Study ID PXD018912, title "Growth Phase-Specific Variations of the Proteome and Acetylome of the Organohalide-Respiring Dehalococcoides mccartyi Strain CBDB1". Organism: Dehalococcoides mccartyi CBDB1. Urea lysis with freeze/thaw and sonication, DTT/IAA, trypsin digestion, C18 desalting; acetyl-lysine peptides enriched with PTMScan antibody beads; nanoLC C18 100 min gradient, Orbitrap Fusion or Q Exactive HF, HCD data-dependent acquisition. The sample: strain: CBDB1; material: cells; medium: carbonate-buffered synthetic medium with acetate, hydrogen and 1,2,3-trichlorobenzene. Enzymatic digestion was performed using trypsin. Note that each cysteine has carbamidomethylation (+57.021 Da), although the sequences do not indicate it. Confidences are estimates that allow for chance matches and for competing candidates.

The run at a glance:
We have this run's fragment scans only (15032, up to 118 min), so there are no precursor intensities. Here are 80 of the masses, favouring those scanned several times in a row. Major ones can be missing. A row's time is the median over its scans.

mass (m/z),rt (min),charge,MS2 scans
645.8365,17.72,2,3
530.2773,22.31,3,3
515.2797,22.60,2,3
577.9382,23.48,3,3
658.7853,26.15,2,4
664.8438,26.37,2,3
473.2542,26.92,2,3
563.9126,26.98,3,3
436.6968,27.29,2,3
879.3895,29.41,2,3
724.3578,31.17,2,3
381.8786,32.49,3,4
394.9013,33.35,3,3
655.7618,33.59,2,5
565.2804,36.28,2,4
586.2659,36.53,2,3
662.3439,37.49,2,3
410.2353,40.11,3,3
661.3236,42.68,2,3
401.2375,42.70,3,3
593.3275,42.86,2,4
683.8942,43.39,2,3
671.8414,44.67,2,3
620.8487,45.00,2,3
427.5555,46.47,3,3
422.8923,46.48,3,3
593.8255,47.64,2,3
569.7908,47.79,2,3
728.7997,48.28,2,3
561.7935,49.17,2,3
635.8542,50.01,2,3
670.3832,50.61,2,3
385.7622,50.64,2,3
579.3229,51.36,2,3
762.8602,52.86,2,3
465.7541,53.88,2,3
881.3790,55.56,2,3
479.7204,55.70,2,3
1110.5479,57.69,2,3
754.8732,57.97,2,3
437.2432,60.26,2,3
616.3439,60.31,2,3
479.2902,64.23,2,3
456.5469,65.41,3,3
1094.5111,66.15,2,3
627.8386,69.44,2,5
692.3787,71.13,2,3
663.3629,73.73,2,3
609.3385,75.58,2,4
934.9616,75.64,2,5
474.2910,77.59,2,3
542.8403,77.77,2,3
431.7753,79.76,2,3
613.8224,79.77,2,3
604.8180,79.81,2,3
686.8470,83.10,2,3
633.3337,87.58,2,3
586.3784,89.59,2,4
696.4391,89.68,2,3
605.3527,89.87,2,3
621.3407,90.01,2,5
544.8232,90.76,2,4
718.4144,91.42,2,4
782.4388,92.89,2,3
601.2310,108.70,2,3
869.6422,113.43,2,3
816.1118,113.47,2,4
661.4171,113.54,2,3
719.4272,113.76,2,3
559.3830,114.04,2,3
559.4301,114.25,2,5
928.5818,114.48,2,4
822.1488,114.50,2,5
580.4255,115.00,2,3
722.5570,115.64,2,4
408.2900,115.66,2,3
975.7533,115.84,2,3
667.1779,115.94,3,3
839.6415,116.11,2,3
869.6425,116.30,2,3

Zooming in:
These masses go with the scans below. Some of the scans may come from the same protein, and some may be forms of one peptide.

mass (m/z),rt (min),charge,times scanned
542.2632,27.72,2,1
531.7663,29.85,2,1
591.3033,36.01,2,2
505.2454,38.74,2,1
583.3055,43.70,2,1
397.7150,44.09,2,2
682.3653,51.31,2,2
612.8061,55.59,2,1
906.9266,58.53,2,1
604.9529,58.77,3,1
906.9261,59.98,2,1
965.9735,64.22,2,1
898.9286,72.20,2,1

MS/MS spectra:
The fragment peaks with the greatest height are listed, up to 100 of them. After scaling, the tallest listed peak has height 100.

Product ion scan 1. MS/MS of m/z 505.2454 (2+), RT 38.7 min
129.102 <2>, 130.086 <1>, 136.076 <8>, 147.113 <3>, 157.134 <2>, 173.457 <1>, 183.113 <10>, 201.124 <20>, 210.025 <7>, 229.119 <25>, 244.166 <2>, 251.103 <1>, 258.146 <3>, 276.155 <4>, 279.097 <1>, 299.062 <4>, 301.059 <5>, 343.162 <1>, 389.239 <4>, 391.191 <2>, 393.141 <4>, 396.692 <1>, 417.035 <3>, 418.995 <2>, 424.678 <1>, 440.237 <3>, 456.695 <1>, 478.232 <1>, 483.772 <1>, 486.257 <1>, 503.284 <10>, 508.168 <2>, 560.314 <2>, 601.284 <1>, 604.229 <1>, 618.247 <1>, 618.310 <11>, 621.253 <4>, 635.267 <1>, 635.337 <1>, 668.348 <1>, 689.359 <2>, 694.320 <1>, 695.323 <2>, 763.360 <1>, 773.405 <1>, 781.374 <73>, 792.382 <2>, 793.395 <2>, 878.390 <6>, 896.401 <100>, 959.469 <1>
Proposed sequence: IDYDNLEK
ID confidence: 99%
Competing matches: none close
From: Serine hydroxymethyltransferase (glyA, Q3ZZG3)
Peak annotations:
- 147.11: y1
- 276.16: y2
- 389.24: y3
- 503.28: y4
- 618.31: y5
- 781.37: y6
- 391.19: y6²⁺
- 896.40: y7
- 229.12: b2
- 621.25: b5
- 129.10: y1-H2O
- 130.09: y1-NH3
- 258.15: y2-H2O
- 486.26: y4-NH3
- 601.28: y5-NH3
- 763.36: y6-H2O
- 878.39: y7-H2O
- 604.23: b5-NH3
- 201.12: a2
- 251.10: int DY-CO
- 279.10: int DY
- 343.16: int DNL
- 393.14: int YDN
- 508.17: int DYDN
- 136.08: Y immonium

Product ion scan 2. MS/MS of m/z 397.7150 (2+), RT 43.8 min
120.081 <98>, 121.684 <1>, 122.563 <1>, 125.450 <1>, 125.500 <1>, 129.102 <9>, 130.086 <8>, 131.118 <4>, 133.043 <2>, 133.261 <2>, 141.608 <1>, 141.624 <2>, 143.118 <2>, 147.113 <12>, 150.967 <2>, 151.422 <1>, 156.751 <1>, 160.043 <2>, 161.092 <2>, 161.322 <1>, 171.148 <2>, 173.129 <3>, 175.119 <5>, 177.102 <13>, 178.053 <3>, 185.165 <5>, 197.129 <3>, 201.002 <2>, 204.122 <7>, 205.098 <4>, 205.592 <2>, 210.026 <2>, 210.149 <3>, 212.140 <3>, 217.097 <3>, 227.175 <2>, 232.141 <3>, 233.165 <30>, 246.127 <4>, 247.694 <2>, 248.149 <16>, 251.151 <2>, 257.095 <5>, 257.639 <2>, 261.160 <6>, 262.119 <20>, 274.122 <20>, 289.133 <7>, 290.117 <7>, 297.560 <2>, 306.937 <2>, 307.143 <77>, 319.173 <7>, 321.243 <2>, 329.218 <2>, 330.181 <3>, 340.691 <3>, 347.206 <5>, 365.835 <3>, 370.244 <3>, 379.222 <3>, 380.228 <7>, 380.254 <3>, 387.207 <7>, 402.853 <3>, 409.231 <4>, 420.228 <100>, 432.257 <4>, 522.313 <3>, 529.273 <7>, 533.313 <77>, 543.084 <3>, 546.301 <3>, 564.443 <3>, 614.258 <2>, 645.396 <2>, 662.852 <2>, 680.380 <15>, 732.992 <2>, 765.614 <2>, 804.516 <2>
Proposed sequence: GGFILCK
ID confidence: 98%
Competing matches: none close
From: Serine hydroxymethyltransferase (glyA, Q3ZZG3)
Peak annotations:
- 147.11: y1
- 307.14: y2
- 420.23: y3
- 533.31: y4
- 680.38: y5
- 340.69: y5²⁺
- 262.12: b3
- 129.10: y1-H2O
- 130.09: y1-NH3
- 289.13: y2-H2O
- 290.12: y2-NH3
- 177.10: int GF-CO
- 205.10: int GF
- 227.18: int IL
- 233.17: int FI-CO
- 246.13: int LC-CO
- 261.16: int FI
- 274.12: int LC
- 387.21: int ILC
- 120.08: F immonium
- 133.04: C(cam) immonium

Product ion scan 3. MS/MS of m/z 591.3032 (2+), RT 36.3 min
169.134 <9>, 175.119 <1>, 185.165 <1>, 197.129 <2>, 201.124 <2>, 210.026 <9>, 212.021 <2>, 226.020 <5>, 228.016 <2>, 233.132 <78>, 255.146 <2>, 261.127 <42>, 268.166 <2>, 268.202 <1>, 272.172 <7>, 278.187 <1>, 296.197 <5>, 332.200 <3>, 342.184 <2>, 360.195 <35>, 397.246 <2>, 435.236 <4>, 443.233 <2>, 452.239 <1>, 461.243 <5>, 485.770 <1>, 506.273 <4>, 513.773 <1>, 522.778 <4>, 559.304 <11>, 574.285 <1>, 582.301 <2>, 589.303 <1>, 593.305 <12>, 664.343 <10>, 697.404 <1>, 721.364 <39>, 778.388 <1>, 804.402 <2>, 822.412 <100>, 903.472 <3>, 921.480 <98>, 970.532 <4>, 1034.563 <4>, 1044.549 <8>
Proposed sequence: M[+15.9949]IVTGASAYPR
ID confidence: 99%
Competing matches: none close
From: Serine hydroxymethyltransferase (glyA, Q3ZZG3)
Peak annotations:
- 175.12: y1
- 272.17: y2
- 435.24: y3
- 506.27: y4
- 593.31: y5
- 664.34: y6
- 721.36: y7
- 822.41: y8
- 921.48: y9
- 1034.56: y10
- 261.13: b2
- 360.20: b3
- 461.24: b4
- 589.30: b6
- 255.15: y2-NH3
- 804.40: y8-H2O
- 903.47: y9-H2O
- 452.24: y9-H2O²⁺
- 197.13: b2-CH4SO
- 296.20: b3-CH4SO
- 342.18: b3-H2O
- 397.25: b4-CH4SO
- 443.23: b4-H2O
- 233.13: a2
- 332.20: a3
- 559.30: p-CH4SO²⁺
- 582.30: p-H2O²⁺
- 201.12: int VT

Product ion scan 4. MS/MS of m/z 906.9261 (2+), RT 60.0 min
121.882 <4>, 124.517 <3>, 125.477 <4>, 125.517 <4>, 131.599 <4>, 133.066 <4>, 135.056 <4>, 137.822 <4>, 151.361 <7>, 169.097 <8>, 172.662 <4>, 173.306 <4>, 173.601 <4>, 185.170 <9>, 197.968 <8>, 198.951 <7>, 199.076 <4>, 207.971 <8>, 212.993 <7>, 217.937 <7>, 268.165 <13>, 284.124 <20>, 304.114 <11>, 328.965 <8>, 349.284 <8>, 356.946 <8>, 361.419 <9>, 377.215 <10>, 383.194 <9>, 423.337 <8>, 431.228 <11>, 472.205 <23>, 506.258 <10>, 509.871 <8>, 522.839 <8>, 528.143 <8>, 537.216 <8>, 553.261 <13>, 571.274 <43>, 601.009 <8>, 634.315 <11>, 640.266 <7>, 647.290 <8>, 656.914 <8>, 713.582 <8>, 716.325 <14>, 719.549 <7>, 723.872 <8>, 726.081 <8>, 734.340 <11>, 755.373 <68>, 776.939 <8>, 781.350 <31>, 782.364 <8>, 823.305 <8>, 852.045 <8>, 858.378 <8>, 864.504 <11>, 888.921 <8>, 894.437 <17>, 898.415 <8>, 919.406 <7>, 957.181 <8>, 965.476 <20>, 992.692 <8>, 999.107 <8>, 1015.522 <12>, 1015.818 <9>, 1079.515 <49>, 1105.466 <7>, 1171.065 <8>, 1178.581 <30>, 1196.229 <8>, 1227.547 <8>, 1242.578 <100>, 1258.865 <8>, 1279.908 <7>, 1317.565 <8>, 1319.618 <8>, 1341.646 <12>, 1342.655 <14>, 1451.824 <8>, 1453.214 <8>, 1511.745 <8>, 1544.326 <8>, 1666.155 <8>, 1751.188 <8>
Proposed sequence: TSDPAVYNAIM[+15.9949]QETTR
ID confidence: 99%
Competing matches: none close
From: Serine hydroxymethyltransferase (glyA, Q3ZZG3)
Peak annotations:
- 377.22: y3
- 506.26: y4
- 634.32: y5
- 781.35: y6
- 894.44: y7
- 965.48: y8
- 1079.52: y9
- 1242.58: y10
- 1341.65: y11
- 755.37: y13²⁺
- 304.11: b3
- 472.21: b5
- 571.27: b6
- 734.34: b7
- 919.41: b9
- 1015.52: y9-CH4SO
- 1178.58: y10-CH4SO
- 553.26: b6-H2O
- 716.33: b7-H2O
- 898.42: p-NH3²⁺
- 169.10: int PA
- 268.17: int PAV
- 284.12: int DPA
- 383.19: int DPAV
- 431.23: int PAVY
- 1342.66: y11 M+1

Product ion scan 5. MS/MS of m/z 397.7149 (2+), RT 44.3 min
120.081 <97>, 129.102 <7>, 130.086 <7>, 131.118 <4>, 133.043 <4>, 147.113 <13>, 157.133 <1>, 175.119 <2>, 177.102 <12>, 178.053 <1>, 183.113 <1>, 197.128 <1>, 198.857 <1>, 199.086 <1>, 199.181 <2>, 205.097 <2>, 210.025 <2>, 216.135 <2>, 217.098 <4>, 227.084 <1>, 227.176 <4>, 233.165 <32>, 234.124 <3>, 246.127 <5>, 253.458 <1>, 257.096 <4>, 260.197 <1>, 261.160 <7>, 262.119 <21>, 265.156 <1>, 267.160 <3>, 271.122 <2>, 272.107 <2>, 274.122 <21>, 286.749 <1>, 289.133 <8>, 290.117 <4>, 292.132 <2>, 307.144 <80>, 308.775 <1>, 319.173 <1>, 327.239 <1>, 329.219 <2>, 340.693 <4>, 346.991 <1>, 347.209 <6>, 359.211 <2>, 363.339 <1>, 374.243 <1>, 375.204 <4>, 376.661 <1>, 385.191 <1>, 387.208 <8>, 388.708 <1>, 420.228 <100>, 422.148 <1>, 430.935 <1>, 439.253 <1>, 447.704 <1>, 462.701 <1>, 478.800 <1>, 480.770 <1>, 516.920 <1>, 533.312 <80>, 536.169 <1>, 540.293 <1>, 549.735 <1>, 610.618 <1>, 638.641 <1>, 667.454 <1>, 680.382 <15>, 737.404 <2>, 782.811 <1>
Same precursor as scan 2. The peaks in common include scan 2's b3, y1, y2, y3, y4, y5 and y5²⁺.
Proposed sequence: GGFILCK
ID confidence: 99%
Competing matches: none close
From: Serine hydroxymethyltransferase (glyA, Q3ZZG3)
Peak annotations:
- 147.11: y1
- 307.14: y2
- 420.23: y3
- 533.31: y4
- 267.16: y4²⁺
- 680.38: y5
- 340.69: y5²⁺
- 737.40: y6
- 262.12: b3
- 375.20: b4
- 129.10: y1-H2O
- 130.09: y1-NH3
- 289.13: y2-H2O
- 290.12: y2-NH3
- 234.12: a3
- 347.21: a4
- 388.71: p-H2O²⁺
- 177.10: int GF-CO
- 199.18: int IL-CO
- 205.10: int GF
- 227.18: int IL
- 233.17: int FI-CO
- 246.13: int LC-CO
- 261.16: int FI
- 274.12: int LC
- 374.24: int FIL
- 387.21: int ILC
- 120.08: F immonium
- 133.04: C(cam) immonium

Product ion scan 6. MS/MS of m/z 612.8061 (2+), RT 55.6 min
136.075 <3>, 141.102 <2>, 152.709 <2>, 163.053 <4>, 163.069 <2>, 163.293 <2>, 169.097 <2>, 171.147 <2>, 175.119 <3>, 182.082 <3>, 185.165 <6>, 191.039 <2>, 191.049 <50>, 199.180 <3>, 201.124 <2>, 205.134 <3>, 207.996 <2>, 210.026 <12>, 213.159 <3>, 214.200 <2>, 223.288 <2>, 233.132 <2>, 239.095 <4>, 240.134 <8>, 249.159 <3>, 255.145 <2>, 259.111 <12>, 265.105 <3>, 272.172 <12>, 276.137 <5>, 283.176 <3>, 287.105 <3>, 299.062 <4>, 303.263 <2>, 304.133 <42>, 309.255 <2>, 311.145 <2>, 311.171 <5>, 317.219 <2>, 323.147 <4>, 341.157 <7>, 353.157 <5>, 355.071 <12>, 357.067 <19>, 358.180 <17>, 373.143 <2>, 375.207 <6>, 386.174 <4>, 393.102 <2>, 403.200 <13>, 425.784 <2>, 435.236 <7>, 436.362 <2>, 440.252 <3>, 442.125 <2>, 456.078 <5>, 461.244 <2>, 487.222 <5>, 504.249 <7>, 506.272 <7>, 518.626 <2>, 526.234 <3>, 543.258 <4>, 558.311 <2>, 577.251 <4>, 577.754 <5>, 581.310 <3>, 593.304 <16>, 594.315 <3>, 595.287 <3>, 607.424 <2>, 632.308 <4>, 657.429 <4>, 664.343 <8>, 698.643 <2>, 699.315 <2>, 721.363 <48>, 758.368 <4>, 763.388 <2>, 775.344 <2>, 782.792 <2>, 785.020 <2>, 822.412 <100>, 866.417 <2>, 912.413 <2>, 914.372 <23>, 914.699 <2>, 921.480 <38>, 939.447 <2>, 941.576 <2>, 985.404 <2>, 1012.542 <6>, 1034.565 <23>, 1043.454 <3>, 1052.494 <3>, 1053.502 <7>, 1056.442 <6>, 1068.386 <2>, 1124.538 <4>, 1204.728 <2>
Relative to scan 3, this peptide measures about 43.01 Da heavier. Shared peaks include that scan's y3, y4, y5, y6, y7, y8, y9 and y10. Shifted by that mass: that scan's b2 to 304.13, b3 to 403.20, b4 to 504.25, b6 to 632.31.
Proposed sequence: [+43.0058]-M[+15.9949]IVTGASAYPR
ID confidence: 90%
Competing matches: none close
From: Serine hydroxymethyltransferase (glyA, Q3ZZG3)
Peak annotations:
- 175.12: y1
- 272.17: y2
- 435.24: y3
- 506.27: y4
- 593.30: y5
- 664.34: y6
- 721.36: y7
- 822.41: y8
- 921.48: y9
- 461.24: y9²⁺
- 1034.57: y10
- 191.05: b1
- 304.13: b2
- 403.20: b3
- 504.25: b4
- 632.31: b6
- 255.15: y2-NH3
- 240.13: b2-CH4SO
- 440.25: b4-CH4SO
- 543.26: b5-H2O
- 163.05: a1
- 276.14: a2
- 375.21: a3
- 185.17: int IV-CO
- 201.12: int VT
- 213.16: int IV
- 136.08: Y immonium

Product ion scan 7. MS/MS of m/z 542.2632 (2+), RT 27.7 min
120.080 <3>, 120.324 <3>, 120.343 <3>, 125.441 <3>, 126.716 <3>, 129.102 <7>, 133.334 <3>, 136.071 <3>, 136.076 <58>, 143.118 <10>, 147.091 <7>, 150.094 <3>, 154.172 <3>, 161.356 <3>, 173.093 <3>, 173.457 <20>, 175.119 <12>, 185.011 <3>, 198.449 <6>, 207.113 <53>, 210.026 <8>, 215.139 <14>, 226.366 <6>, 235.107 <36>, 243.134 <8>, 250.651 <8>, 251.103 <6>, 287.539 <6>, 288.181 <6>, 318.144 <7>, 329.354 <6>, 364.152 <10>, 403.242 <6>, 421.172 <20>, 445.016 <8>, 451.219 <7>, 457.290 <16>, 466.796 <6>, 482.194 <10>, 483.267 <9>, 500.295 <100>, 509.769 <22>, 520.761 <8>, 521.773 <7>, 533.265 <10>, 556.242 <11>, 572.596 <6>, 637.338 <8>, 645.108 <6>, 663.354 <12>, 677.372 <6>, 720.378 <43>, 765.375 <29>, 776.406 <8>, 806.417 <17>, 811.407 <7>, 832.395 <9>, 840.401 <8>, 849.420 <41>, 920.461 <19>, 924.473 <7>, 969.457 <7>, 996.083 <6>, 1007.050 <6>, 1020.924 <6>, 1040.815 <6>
Proposed sequence: YAEGYPGK[+43.0058]R
ID confidence: 90%
Competing matches: none close
From: Serine hydroxymethyltransferase (glyA, Q3ZZG3)
Peak annotations:
- 175.12: y1
- 403.24: y3
- 500.30: y4
- 250.65: y4²⁺
- 663.35: y5
- 720.38: y6
- 849.42: y7
- 920.46: y8
- 235.11: b2
- 364.15: b3
- 421.17: b4
- 483.27: y4-NH3
- 832.40: y7-NH3
- 207.11: a2
- 533.27: p-H2O²⁺
- 318.14: int GYP
- 136.08: Y immonium

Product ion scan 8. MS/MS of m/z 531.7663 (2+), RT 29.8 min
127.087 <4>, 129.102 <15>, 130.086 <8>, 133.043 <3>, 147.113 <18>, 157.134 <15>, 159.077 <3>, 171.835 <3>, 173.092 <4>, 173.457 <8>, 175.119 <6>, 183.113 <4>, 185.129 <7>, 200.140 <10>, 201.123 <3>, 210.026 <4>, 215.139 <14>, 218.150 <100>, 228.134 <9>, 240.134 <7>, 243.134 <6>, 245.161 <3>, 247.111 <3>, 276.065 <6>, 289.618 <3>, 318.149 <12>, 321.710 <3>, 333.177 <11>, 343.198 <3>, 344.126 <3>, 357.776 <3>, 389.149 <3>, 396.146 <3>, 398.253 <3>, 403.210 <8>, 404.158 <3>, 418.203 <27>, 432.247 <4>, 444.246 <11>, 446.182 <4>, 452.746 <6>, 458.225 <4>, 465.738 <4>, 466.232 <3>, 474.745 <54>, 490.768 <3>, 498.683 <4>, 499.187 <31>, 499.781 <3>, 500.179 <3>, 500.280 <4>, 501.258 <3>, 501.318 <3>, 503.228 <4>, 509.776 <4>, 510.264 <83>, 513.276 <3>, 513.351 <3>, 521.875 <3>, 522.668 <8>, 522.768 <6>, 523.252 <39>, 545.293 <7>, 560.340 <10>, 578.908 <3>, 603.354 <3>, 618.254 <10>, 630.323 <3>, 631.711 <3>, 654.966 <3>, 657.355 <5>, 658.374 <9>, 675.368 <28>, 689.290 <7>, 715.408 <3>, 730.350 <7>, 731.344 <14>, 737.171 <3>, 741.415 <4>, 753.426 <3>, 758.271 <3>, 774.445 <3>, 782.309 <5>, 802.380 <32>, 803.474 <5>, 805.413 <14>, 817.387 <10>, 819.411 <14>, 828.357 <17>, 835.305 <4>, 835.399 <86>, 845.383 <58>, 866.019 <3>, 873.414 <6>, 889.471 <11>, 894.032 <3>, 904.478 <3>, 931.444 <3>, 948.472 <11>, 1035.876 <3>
Proposed sequence: [+43.0058]-AICDKVDAK
ID confidence: 85%
Competing matches: none close
From: Serine hydroxymethyltransferase (glyA, Q3ZZG3)
Peak annotations:
- 147.11: y1
- 218.15: y2
- 333.18: y3
- 432.25: y4
- 560.34: y5
- 675.37: y6
- 835.40: y7
- 418.20: y7²⁺
- 474.75: y8²⁺
- 228.13: b2
- 730.35: b6
- 845.38: b7
- 129.10: y1-H2O
- 130.09: y1-NH3
- 201.12: y2-NH3
- 657.36: y6-H2O
- 817.39: y7-H2O
- 465.74: y8-H2O²⁺
- 466.23: y8-NH3²⁺
- 828.36: b7-NH3
- 200.14: a2
- 523.25: p-NH3²⁺
- 276.07: int CD
- 343.20: int DKV
- 389.15: int ICD
- 404.16: int CDK
- 458.23: int DKVD
- 503.23: int CDKV
- 133.04: C(cam) immonium

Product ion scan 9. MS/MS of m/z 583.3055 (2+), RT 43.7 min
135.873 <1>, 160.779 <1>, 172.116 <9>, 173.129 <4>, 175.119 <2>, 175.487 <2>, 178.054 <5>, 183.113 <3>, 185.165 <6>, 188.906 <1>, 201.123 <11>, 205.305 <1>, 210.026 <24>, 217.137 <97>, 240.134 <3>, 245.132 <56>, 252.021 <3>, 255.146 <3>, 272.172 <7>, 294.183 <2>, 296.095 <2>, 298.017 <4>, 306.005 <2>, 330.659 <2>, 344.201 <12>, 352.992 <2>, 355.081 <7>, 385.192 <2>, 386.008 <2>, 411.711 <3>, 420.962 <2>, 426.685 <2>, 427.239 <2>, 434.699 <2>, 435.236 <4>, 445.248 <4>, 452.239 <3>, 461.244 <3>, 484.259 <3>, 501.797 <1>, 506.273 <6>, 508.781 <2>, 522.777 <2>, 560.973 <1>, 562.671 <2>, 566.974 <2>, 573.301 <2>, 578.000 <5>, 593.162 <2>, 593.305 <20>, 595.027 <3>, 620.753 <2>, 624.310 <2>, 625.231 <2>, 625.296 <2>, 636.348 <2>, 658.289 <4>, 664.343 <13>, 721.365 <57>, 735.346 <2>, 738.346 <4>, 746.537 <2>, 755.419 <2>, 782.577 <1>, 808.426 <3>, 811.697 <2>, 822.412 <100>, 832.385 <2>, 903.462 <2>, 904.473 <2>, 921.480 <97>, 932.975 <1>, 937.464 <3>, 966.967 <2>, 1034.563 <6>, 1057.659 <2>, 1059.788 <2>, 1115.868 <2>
Relative to scan 3, the neutral mass is about 16.00 Da lighter. Recurring here: scan 3's y3, y4, y5, y6, y7, y8, y9 and y10. Shifted by that mass: that scan's b2 to 245.13, b3 to 344.20, b4 to 445.25.
Proposed sequence: MIVTGASAYPR
ID confidence: 99%
Competing matches: none close
From: Serine hydroxymethyltransferase (glyA, Q3ZZG3)
Peak annotations:
- 175.12: y1
- 272.17: y2
- 435.24: y3
- 506.27: y4
- 593.31: y5
- 664.34: y6
- 721.37: y7
- 822.41: y8
- 411.71: y8²⁺
- 921.48: y9
- 461.24: y9²⁺
- 1034.56: y10
- 245.13: b2
- 344.20: b3
- 445.25: b4
- 255.15: y2-NH3
- 903.46: y9-H2O
- 452.24: y9-H2O²⁺
- 508.78: y10-H2O²⁺
- 427.24: b4-H2O
- 484.26: b5-H2O
- 217.14: a2
- 173.13: int VT-CO
- 183.11: int VT-H2O
- 201.12: int VT

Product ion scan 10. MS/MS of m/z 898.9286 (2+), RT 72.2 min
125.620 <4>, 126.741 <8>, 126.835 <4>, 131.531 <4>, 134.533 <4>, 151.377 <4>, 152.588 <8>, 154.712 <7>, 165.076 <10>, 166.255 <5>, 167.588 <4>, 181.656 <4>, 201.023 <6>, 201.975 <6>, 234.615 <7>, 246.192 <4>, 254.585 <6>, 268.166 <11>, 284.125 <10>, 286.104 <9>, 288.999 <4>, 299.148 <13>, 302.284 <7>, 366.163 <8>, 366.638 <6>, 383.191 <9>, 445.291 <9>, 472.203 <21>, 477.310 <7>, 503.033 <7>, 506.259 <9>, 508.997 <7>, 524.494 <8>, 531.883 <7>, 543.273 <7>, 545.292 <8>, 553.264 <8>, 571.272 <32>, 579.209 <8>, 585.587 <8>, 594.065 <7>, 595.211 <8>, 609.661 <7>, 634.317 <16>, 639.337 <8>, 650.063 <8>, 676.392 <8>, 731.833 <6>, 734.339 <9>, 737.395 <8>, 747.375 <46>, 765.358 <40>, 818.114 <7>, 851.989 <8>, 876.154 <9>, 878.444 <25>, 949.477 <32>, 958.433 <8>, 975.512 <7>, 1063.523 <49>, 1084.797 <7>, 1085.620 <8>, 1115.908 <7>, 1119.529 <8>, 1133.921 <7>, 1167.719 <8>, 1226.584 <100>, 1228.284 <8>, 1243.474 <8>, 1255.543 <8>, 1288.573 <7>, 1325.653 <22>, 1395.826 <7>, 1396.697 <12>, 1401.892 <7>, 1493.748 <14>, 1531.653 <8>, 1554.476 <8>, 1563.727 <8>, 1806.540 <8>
Relative to scan 4, the neutral mass is about 16.00 Da lighter. The peaks in common include that scan's b5, b6, b7, y4 and y5. Moved by the same mass: scan 4's y6 to 765.36, y7 to 878.44, y8 to 949.48, y9 to 1063.52, y10 to 1226.58.
Proposed sequence: TSDPAVYNAIMQETTR
ID confidence: 99%
Competing matches: none close
From: Serine hydroxymethyltransferase (glyA, Q3ZZG3)
Peak annotations:
- 506.26: y4
- 634.32: y5
- 765.36: y6
- 878.44: y7
- 949.48: y8
- 1063.52: y9
- 1226.58: y10
- 1325.65: y11
- 1396.70: y12
- 1493.75: y13
- 747.38: y13²⁺
- 472.20: b5
- 571.27: b6
- 734.34: b7
- 286.10: b3-H2O
- 553.26: b6-H2O
- 268.17: int PAV
- 284.13: int DPA
- 383.19: int DPAV

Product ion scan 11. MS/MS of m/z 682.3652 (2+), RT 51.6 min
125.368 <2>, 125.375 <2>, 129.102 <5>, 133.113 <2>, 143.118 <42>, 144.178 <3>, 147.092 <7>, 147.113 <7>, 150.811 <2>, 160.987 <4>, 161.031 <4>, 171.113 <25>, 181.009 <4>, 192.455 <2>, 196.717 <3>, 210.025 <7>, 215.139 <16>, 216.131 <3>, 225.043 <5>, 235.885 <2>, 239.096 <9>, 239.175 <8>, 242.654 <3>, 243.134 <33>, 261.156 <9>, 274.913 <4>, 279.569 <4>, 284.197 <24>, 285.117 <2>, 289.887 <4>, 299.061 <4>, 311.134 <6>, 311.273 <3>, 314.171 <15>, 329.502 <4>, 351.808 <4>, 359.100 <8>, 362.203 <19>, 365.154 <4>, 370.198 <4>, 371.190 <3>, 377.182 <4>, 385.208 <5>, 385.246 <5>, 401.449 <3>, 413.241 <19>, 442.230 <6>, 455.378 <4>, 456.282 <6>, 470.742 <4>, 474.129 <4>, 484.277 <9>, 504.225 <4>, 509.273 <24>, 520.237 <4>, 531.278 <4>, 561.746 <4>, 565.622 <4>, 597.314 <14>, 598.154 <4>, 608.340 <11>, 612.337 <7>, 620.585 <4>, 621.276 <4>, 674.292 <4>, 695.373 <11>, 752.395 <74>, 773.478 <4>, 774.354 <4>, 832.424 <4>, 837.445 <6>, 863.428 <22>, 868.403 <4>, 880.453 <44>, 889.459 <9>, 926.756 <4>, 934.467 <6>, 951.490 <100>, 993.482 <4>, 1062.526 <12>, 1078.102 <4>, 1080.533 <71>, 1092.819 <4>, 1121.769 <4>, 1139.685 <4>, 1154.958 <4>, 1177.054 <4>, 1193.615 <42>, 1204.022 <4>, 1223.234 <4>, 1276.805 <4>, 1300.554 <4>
Proposed sequence: AVLEAQGSVFTNK
ID confidence: 99%
Competing matches: none close
From: Serine hydroxymethyltransferase (glyA, Q3ZZG3)
Peak annotations:
- 147.11: y1
- 261.16: y2
- 362.20: y3
- 509.27: y4
- 608.34: y5
- 695.37: y6
- 752.40: y7
- 880.45: y8
- 951.49: y9
- 1080.53: y10
- 1193.62: y11
- 597.31: y11²⁺
- 171.11: b2
- 284.20: b3
- 413.24: b4
- 484.28: b5
- 612.34: b6
- 129.10: y1-H2O
- 863.43: y8-NH3
- 934.47: y9-NH3
- 1062.53: y10-H2O
- 837.45: b9-H2O
- 143.12: a2
- 385.25: a4
- 456.28: a5
- 215.14: int LE-CO
- 243.13: int LE
- 314.17: int LEA
- 442.23: int LEAQ

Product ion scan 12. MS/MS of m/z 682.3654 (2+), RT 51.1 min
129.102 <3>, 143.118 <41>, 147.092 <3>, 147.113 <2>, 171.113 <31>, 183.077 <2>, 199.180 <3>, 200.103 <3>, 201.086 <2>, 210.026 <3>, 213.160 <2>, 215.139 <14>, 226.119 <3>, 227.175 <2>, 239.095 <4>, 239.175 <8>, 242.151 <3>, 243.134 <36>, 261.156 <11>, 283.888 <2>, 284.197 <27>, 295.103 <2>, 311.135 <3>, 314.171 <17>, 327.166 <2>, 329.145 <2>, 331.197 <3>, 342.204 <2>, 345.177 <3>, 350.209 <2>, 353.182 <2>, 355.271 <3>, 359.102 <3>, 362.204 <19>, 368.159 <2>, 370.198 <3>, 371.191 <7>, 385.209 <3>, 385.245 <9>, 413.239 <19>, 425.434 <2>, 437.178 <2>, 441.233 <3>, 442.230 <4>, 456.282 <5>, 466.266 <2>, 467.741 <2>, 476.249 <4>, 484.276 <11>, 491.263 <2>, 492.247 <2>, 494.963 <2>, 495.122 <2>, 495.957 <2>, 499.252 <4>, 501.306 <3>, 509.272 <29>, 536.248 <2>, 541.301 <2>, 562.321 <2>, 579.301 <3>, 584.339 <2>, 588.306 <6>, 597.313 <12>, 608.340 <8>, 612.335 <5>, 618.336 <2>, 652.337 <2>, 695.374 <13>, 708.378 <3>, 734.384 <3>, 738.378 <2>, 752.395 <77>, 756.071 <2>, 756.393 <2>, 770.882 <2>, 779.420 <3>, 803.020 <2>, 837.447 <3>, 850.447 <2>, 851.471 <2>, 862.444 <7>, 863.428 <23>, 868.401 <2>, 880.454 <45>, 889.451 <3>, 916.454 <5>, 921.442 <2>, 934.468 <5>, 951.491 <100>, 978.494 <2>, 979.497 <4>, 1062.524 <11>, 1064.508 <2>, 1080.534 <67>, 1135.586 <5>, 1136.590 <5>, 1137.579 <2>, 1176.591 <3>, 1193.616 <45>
Same precursor as scan 11. The peaks in common include scan 11's y5, y6, y7, y8, y9, y10, y11 and y11²⁺.
Proposed sequence: AVLEAQGSVFTNK
ID confidence: 99%
Competing matches: none close
From: Serine hydroxymethyltransferase (glyA, Q3ZZG3)
Peak annotations:
- 147.11: y1
- 261.16: y2
- 362.20: y3
- 509.27: y4
- 608.34: y5
- 695.37: y6
- 752.40: y7
- 880.45: y8
- 951.49: y9
- 476.25: y9²⁺
- 1080.53: y10
- 1193.62: y11
- 597.31: y11²⁺
- 171.11: b2
- 284.20: b3
- 413.24: b4
- 484.28: b5
- 612.34: b6
- 756.39: b8
- 129.10: y1-H2O
- 345.18: y3-NH3
- 491.26: y4-H2O
- 492.25: y4-NH3
- 734.38: y7-H2O
- 862.44: y8-H2O
- 863.43: y8-NH3
- 934.47: y9-NH3
- 467.74: y9-NH3²⁺
- 1062.52: y10-H2O
- 1176.59: y11-NH3
- 588.31: y11-H2O²⁺
- 466.27: b5-H2O
- 652.34: b7-NH3
- 738.38: b8-H2O
- 837.45: b9-H2O
- 143.12: a2
- 385.25: a4
- 456.28: a5
- 584.34: a6
- 183.08: int EA-H2O
- 200.10: int AQ
- 201.09: int EA
- 213.16: int VL
- 215.14: int LE-CO
- 243.13: int LE
- 311.14: int EAQ-H2O
- 314.17: int LEA
- 329.15: int EAQ
- 342.20: int VLE
- 442.23: int LEAQ

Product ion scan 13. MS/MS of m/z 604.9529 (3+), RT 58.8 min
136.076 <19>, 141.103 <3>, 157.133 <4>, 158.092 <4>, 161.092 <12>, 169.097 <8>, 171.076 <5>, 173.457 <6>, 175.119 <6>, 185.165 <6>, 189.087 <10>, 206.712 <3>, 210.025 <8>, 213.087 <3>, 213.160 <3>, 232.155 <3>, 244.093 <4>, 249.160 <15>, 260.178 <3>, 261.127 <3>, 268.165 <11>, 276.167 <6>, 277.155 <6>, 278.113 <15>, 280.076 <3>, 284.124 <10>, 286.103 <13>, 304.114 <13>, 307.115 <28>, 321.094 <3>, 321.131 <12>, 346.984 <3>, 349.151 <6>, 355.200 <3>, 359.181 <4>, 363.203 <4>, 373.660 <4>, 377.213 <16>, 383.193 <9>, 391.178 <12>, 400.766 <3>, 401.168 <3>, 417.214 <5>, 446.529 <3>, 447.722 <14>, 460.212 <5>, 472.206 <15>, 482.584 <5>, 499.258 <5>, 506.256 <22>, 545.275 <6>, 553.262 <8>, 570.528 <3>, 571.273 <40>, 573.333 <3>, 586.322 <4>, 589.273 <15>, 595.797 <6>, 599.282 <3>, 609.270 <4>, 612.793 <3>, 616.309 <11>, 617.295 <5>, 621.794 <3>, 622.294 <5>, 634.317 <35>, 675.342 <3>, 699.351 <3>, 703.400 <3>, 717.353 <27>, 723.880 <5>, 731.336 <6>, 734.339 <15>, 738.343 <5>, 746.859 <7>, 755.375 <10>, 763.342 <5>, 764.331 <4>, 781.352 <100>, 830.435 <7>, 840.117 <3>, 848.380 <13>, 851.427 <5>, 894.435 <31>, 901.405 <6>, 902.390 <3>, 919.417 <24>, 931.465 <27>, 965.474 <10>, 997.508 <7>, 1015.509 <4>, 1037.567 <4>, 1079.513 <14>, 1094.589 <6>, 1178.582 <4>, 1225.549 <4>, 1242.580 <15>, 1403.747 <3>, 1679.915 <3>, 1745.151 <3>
Same neutral mass as scan 4, in a different charge state. Recurring here: that scan's y4, y5, y6, y7, y8, y9, y10 and y13²⁺.
Proposed sequence: TSDPAVYNAIM[+15.9949]QETTR
ID confidence: 99%
Competing matches: none close
From: Serine hydroxymethyltransferase (glyA, Q3ZZG3)
Peak annotations:
- 175.12: y1
- 276.17: y2
- 377.21: y3
- 506.26: y4
- 634.32: y5
- 781.35: y6
- 391.18: y6²⁺
- 894.44: y7
- 447.72: y7²⁺
- 965.47: y8
- 1079.51: y9
- 1242.58: y10
- 621.79: y10²⁺
- 755.38: y13²⁺
- 189.09: b2
- 304.11: b3
- 401.17: b4
- 472.21: b5
- 571.27: b6
- 734.34: b7
- 848.38: b8
- 919.42: b9
- 158.09: y1-NH3
- 616.31: y5-H2O
- 617.30: y5-NH3
- 717.35: y6-CH4SO
- 763.34: y6-H2O
- 764.33: y6-NH3
- 359.18: y6-CH4SO²⁺
- 830.44: y7-CH4SO
- 1178.58: y10-CH4SO
- 1225.55: y10-NH3
- 612.79: y10-H2O²⁺
- 746.86: y13-NH3²⁺
- 171.08: b2-H2O
- 286.10: b3-H2O
- 553.26: b6-H2O
- 901.41: b9-H2O
- 902.39: b9-NH3
- 161.09: a2
- 599.28: p-NH3³⁺
- 141.10: int PA-CO
- 169.10: int PA
- 213.09: int DP
- 261.13: int IM[+15.9949]
- 268.17: int PAV
- 278.11: int YN
- 284.12: int DPA
- 349.15: int YNA
- 383.19: int DPAV
- 545.28: int PAVYN
- 136.08: Y immonium

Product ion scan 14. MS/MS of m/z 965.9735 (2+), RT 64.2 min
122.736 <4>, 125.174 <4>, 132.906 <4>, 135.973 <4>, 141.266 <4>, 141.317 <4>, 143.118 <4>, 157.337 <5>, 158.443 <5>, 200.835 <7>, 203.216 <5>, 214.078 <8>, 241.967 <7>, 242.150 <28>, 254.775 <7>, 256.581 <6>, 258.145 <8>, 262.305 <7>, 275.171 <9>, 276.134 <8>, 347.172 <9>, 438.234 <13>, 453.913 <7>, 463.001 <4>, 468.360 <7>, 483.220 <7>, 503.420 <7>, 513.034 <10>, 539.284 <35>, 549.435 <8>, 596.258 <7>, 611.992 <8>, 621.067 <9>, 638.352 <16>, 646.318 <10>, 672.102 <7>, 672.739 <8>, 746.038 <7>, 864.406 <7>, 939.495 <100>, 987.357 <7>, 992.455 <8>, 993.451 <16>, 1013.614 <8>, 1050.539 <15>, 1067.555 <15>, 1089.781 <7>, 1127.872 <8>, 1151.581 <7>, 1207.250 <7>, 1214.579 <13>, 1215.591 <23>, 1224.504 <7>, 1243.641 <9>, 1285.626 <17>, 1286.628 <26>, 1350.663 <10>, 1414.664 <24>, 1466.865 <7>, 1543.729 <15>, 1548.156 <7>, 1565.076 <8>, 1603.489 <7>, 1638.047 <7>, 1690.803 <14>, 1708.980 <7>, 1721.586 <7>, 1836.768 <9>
Proposed sequence: AVAFQEAM[+15.9949]QPGFVTYQK
ID confidence: 99%
Competing matches: none close
From: Serine hydroxymethyltransferase (glyA, Q3ZZG3)
Peak annotations:
- 275.17: y2
- 438.23: y3
- 539.28: y4
- 638.35: y5
- 939.50: y8
- 1067.56: y9
- 1214.58: y10
- 1285.63: y11
- 1414.66: y12
- 242.15: b3
- 646.32: b6
- 864.41: b8
- 992.46: b9
- 258.15: y2-NH3
- 1050.54: y9-NH3
- 1350.66: y12-CH4SO
- 143.12: a2
- 276.13: int FQ
- 347.17: int AFQ
- 1286.63: y11 M+1

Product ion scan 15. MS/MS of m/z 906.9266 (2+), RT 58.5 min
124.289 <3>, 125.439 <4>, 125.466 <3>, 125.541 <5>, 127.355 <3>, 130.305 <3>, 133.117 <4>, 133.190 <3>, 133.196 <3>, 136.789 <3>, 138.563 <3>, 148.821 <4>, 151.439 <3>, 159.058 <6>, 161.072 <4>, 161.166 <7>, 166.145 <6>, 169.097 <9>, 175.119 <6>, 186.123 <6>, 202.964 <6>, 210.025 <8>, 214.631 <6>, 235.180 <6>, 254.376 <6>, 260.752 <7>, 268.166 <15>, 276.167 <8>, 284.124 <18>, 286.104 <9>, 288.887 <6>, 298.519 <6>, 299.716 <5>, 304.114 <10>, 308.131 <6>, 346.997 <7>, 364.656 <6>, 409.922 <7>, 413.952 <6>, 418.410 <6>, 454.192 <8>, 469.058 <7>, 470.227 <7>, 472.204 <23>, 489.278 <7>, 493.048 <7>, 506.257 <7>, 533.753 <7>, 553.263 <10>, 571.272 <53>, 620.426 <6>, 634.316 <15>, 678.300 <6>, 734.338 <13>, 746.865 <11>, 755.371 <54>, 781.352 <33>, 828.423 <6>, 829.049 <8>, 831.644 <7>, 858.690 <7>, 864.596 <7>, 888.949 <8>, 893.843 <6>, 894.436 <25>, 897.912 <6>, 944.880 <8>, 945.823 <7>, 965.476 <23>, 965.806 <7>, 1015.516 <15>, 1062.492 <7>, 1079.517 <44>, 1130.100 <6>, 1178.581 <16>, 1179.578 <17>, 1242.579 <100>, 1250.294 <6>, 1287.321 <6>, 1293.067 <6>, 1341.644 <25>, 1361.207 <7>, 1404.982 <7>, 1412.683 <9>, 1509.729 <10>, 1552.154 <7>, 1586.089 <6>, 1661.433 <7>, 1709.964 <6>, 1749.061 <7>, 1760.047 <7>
The same precursor as scan 4. Shared peaks include that scan's y5, y6, y7, y8, y9, y10, y11 and y13²⁺.
Proposed sequence: TSDPAVYNAIM[+15.9949]QETTR
ID confidence: 99%
Competing matches: none close
From: Serine hydroxymethyltransferase (glyA, Q3ZZG3)
Peak annotations:
- 175.12: y1
- 276.17: y2
- 506.26: y4
- 634.32: y5
- 781.35: y6
- 894.44: y7
- 965.48: y8
- 1079.52: y9
- 1242.58: y10
- 1341.64: y11
- 1412.68: y12
- 1509.73: y13
- 755.37: y13²⁺
- 304.11: b3
- 472.20: b5
- 571.27: b6
- 734.34: b7
- 1015.52: y9-CH4SO
- 1062.49: y9-NH3
- 1178.58: y10-CH4SO
- 746.87: y13-NH3²⁺
- 286.10: b3-H2O
- 454.19: b5-H2O
- 553.26: b6-H2O
- 897.91: p-H2O²⁺
- 169.10: int PA
- 268.17: int PAV
- 284.12: int DPA
- 1179.58: y10-CH4SO M+1

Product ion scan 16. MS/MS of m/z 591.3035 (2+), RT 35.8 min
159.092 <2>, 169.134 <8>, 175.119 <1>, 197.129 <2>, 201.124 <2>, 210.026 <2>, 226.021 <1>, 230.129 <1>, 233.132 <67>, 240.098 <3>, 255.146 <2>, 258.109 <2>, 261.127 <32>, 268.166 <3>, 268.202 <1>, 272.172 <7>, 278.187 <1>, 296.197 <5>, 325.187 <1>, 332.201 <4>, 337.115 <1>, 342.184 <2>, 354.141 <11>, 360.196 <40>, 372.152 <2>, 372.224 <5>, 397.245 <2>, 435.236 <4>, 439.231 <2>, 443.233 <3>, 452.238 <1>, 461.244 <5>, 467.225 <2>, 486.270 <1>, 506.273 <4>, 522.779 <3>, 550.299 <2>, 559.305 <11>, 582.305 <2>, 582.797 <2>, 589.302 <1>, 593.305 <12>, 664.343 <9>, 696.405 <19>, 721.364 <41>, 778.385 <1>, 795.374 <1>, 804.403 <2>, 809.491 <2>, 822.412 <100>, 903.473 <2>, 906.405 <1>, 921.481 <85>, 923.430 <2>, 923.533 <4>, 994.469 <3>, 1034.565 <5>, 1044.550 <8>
Same precursor as scan 3. Shared peaks include that scan's y3, y4, y5, y6, y7, y8, y9 and y10.
Proposed sequence: M[+15.9949]IVTGASAYPR
ID confidence: 99%
Competing matches: none close
From: Serine hydroxymethyltransferase (glyA, Q3ZZG3)
Peak annotations:
- 175.12: y1
- 272.17: y2
- 435.24: y3
- 506.27: y4
- 593.31: y5
- 664.34: y6
- 721.36: y7
- 822.41: y8
- 921.48: y9
- 1034.57: y10
- 261.13: b2
- 360.20: b3
- 461.24: b4
- 589.30: b6
- 255.15: y2-NH3
- 804.40: y8-H2O
- 903.47: y9-H2O
- 452.24: y9-H2O²⁺
- 197.13: b2-CH4SO
- 296.20: b3-CH4SO
- 342.18: b3-H2O
- 397.25: b4-CH4SO
- 443.23: b4-H2O
- 233.13: a2
- 332.20: a3
- 559.31: p-CH4SO²⁺
- 201.12: int VT
Probable co-eluting peptide: EQNLPLNPQK (2+, m/z 590.82): b2 258.11, b3 372.15, y3 372.22, y4 486.27, y6 696.41, y7 809.49, y8 923.53

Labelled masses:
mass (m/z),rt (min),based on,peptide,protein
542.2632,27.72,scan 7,YAEGYPGK[+43.0058]R,glyA
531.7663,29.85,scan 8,[+43.0058]-AICDKVDAK,glyA
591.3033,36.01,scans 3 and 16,M[+15.9949]IVTGASAYPR,glyA
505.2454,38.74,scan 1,IDYDNLEK,glyA
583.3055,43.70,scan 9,MIVTGASAYPR,glyA
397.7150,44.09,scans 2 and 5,GGFILCK,glyA
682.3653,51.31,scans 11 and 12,AVLEAQGSVFTNK,glyA
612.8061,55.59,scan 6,[+43.0058]-M[+15.9949]IVTGASAYPR,glyA
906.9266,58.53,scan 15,TSDPAVYNAIM[+15.9949]QETTR,glyA
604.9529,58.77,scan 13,TSDPAVYNAIM[+15.9949]QETTR,glyA
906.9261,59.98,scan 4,TSDPAVYNAIM[+15.9949]QETTR,glyA
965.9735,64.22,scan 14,AVAFQEAM[+15.9949]QPGFVTYQK,glyA
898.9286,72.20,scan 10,TSDPAVYNAIMQETTR,glyA

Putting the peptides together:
- Scans 1, 2, 3, 4, 5, 6, 7, 8, 9, 10, 11, 12, 13, 14, 15 and 16: 8 peptides of Serine hydroxymethyltransferase (glyA, Q3ZZG3). These scans cover residues 6-21, 38-59, 150-157, 166-176, 185-193, 233-239 and 267-283 of its 415 residues.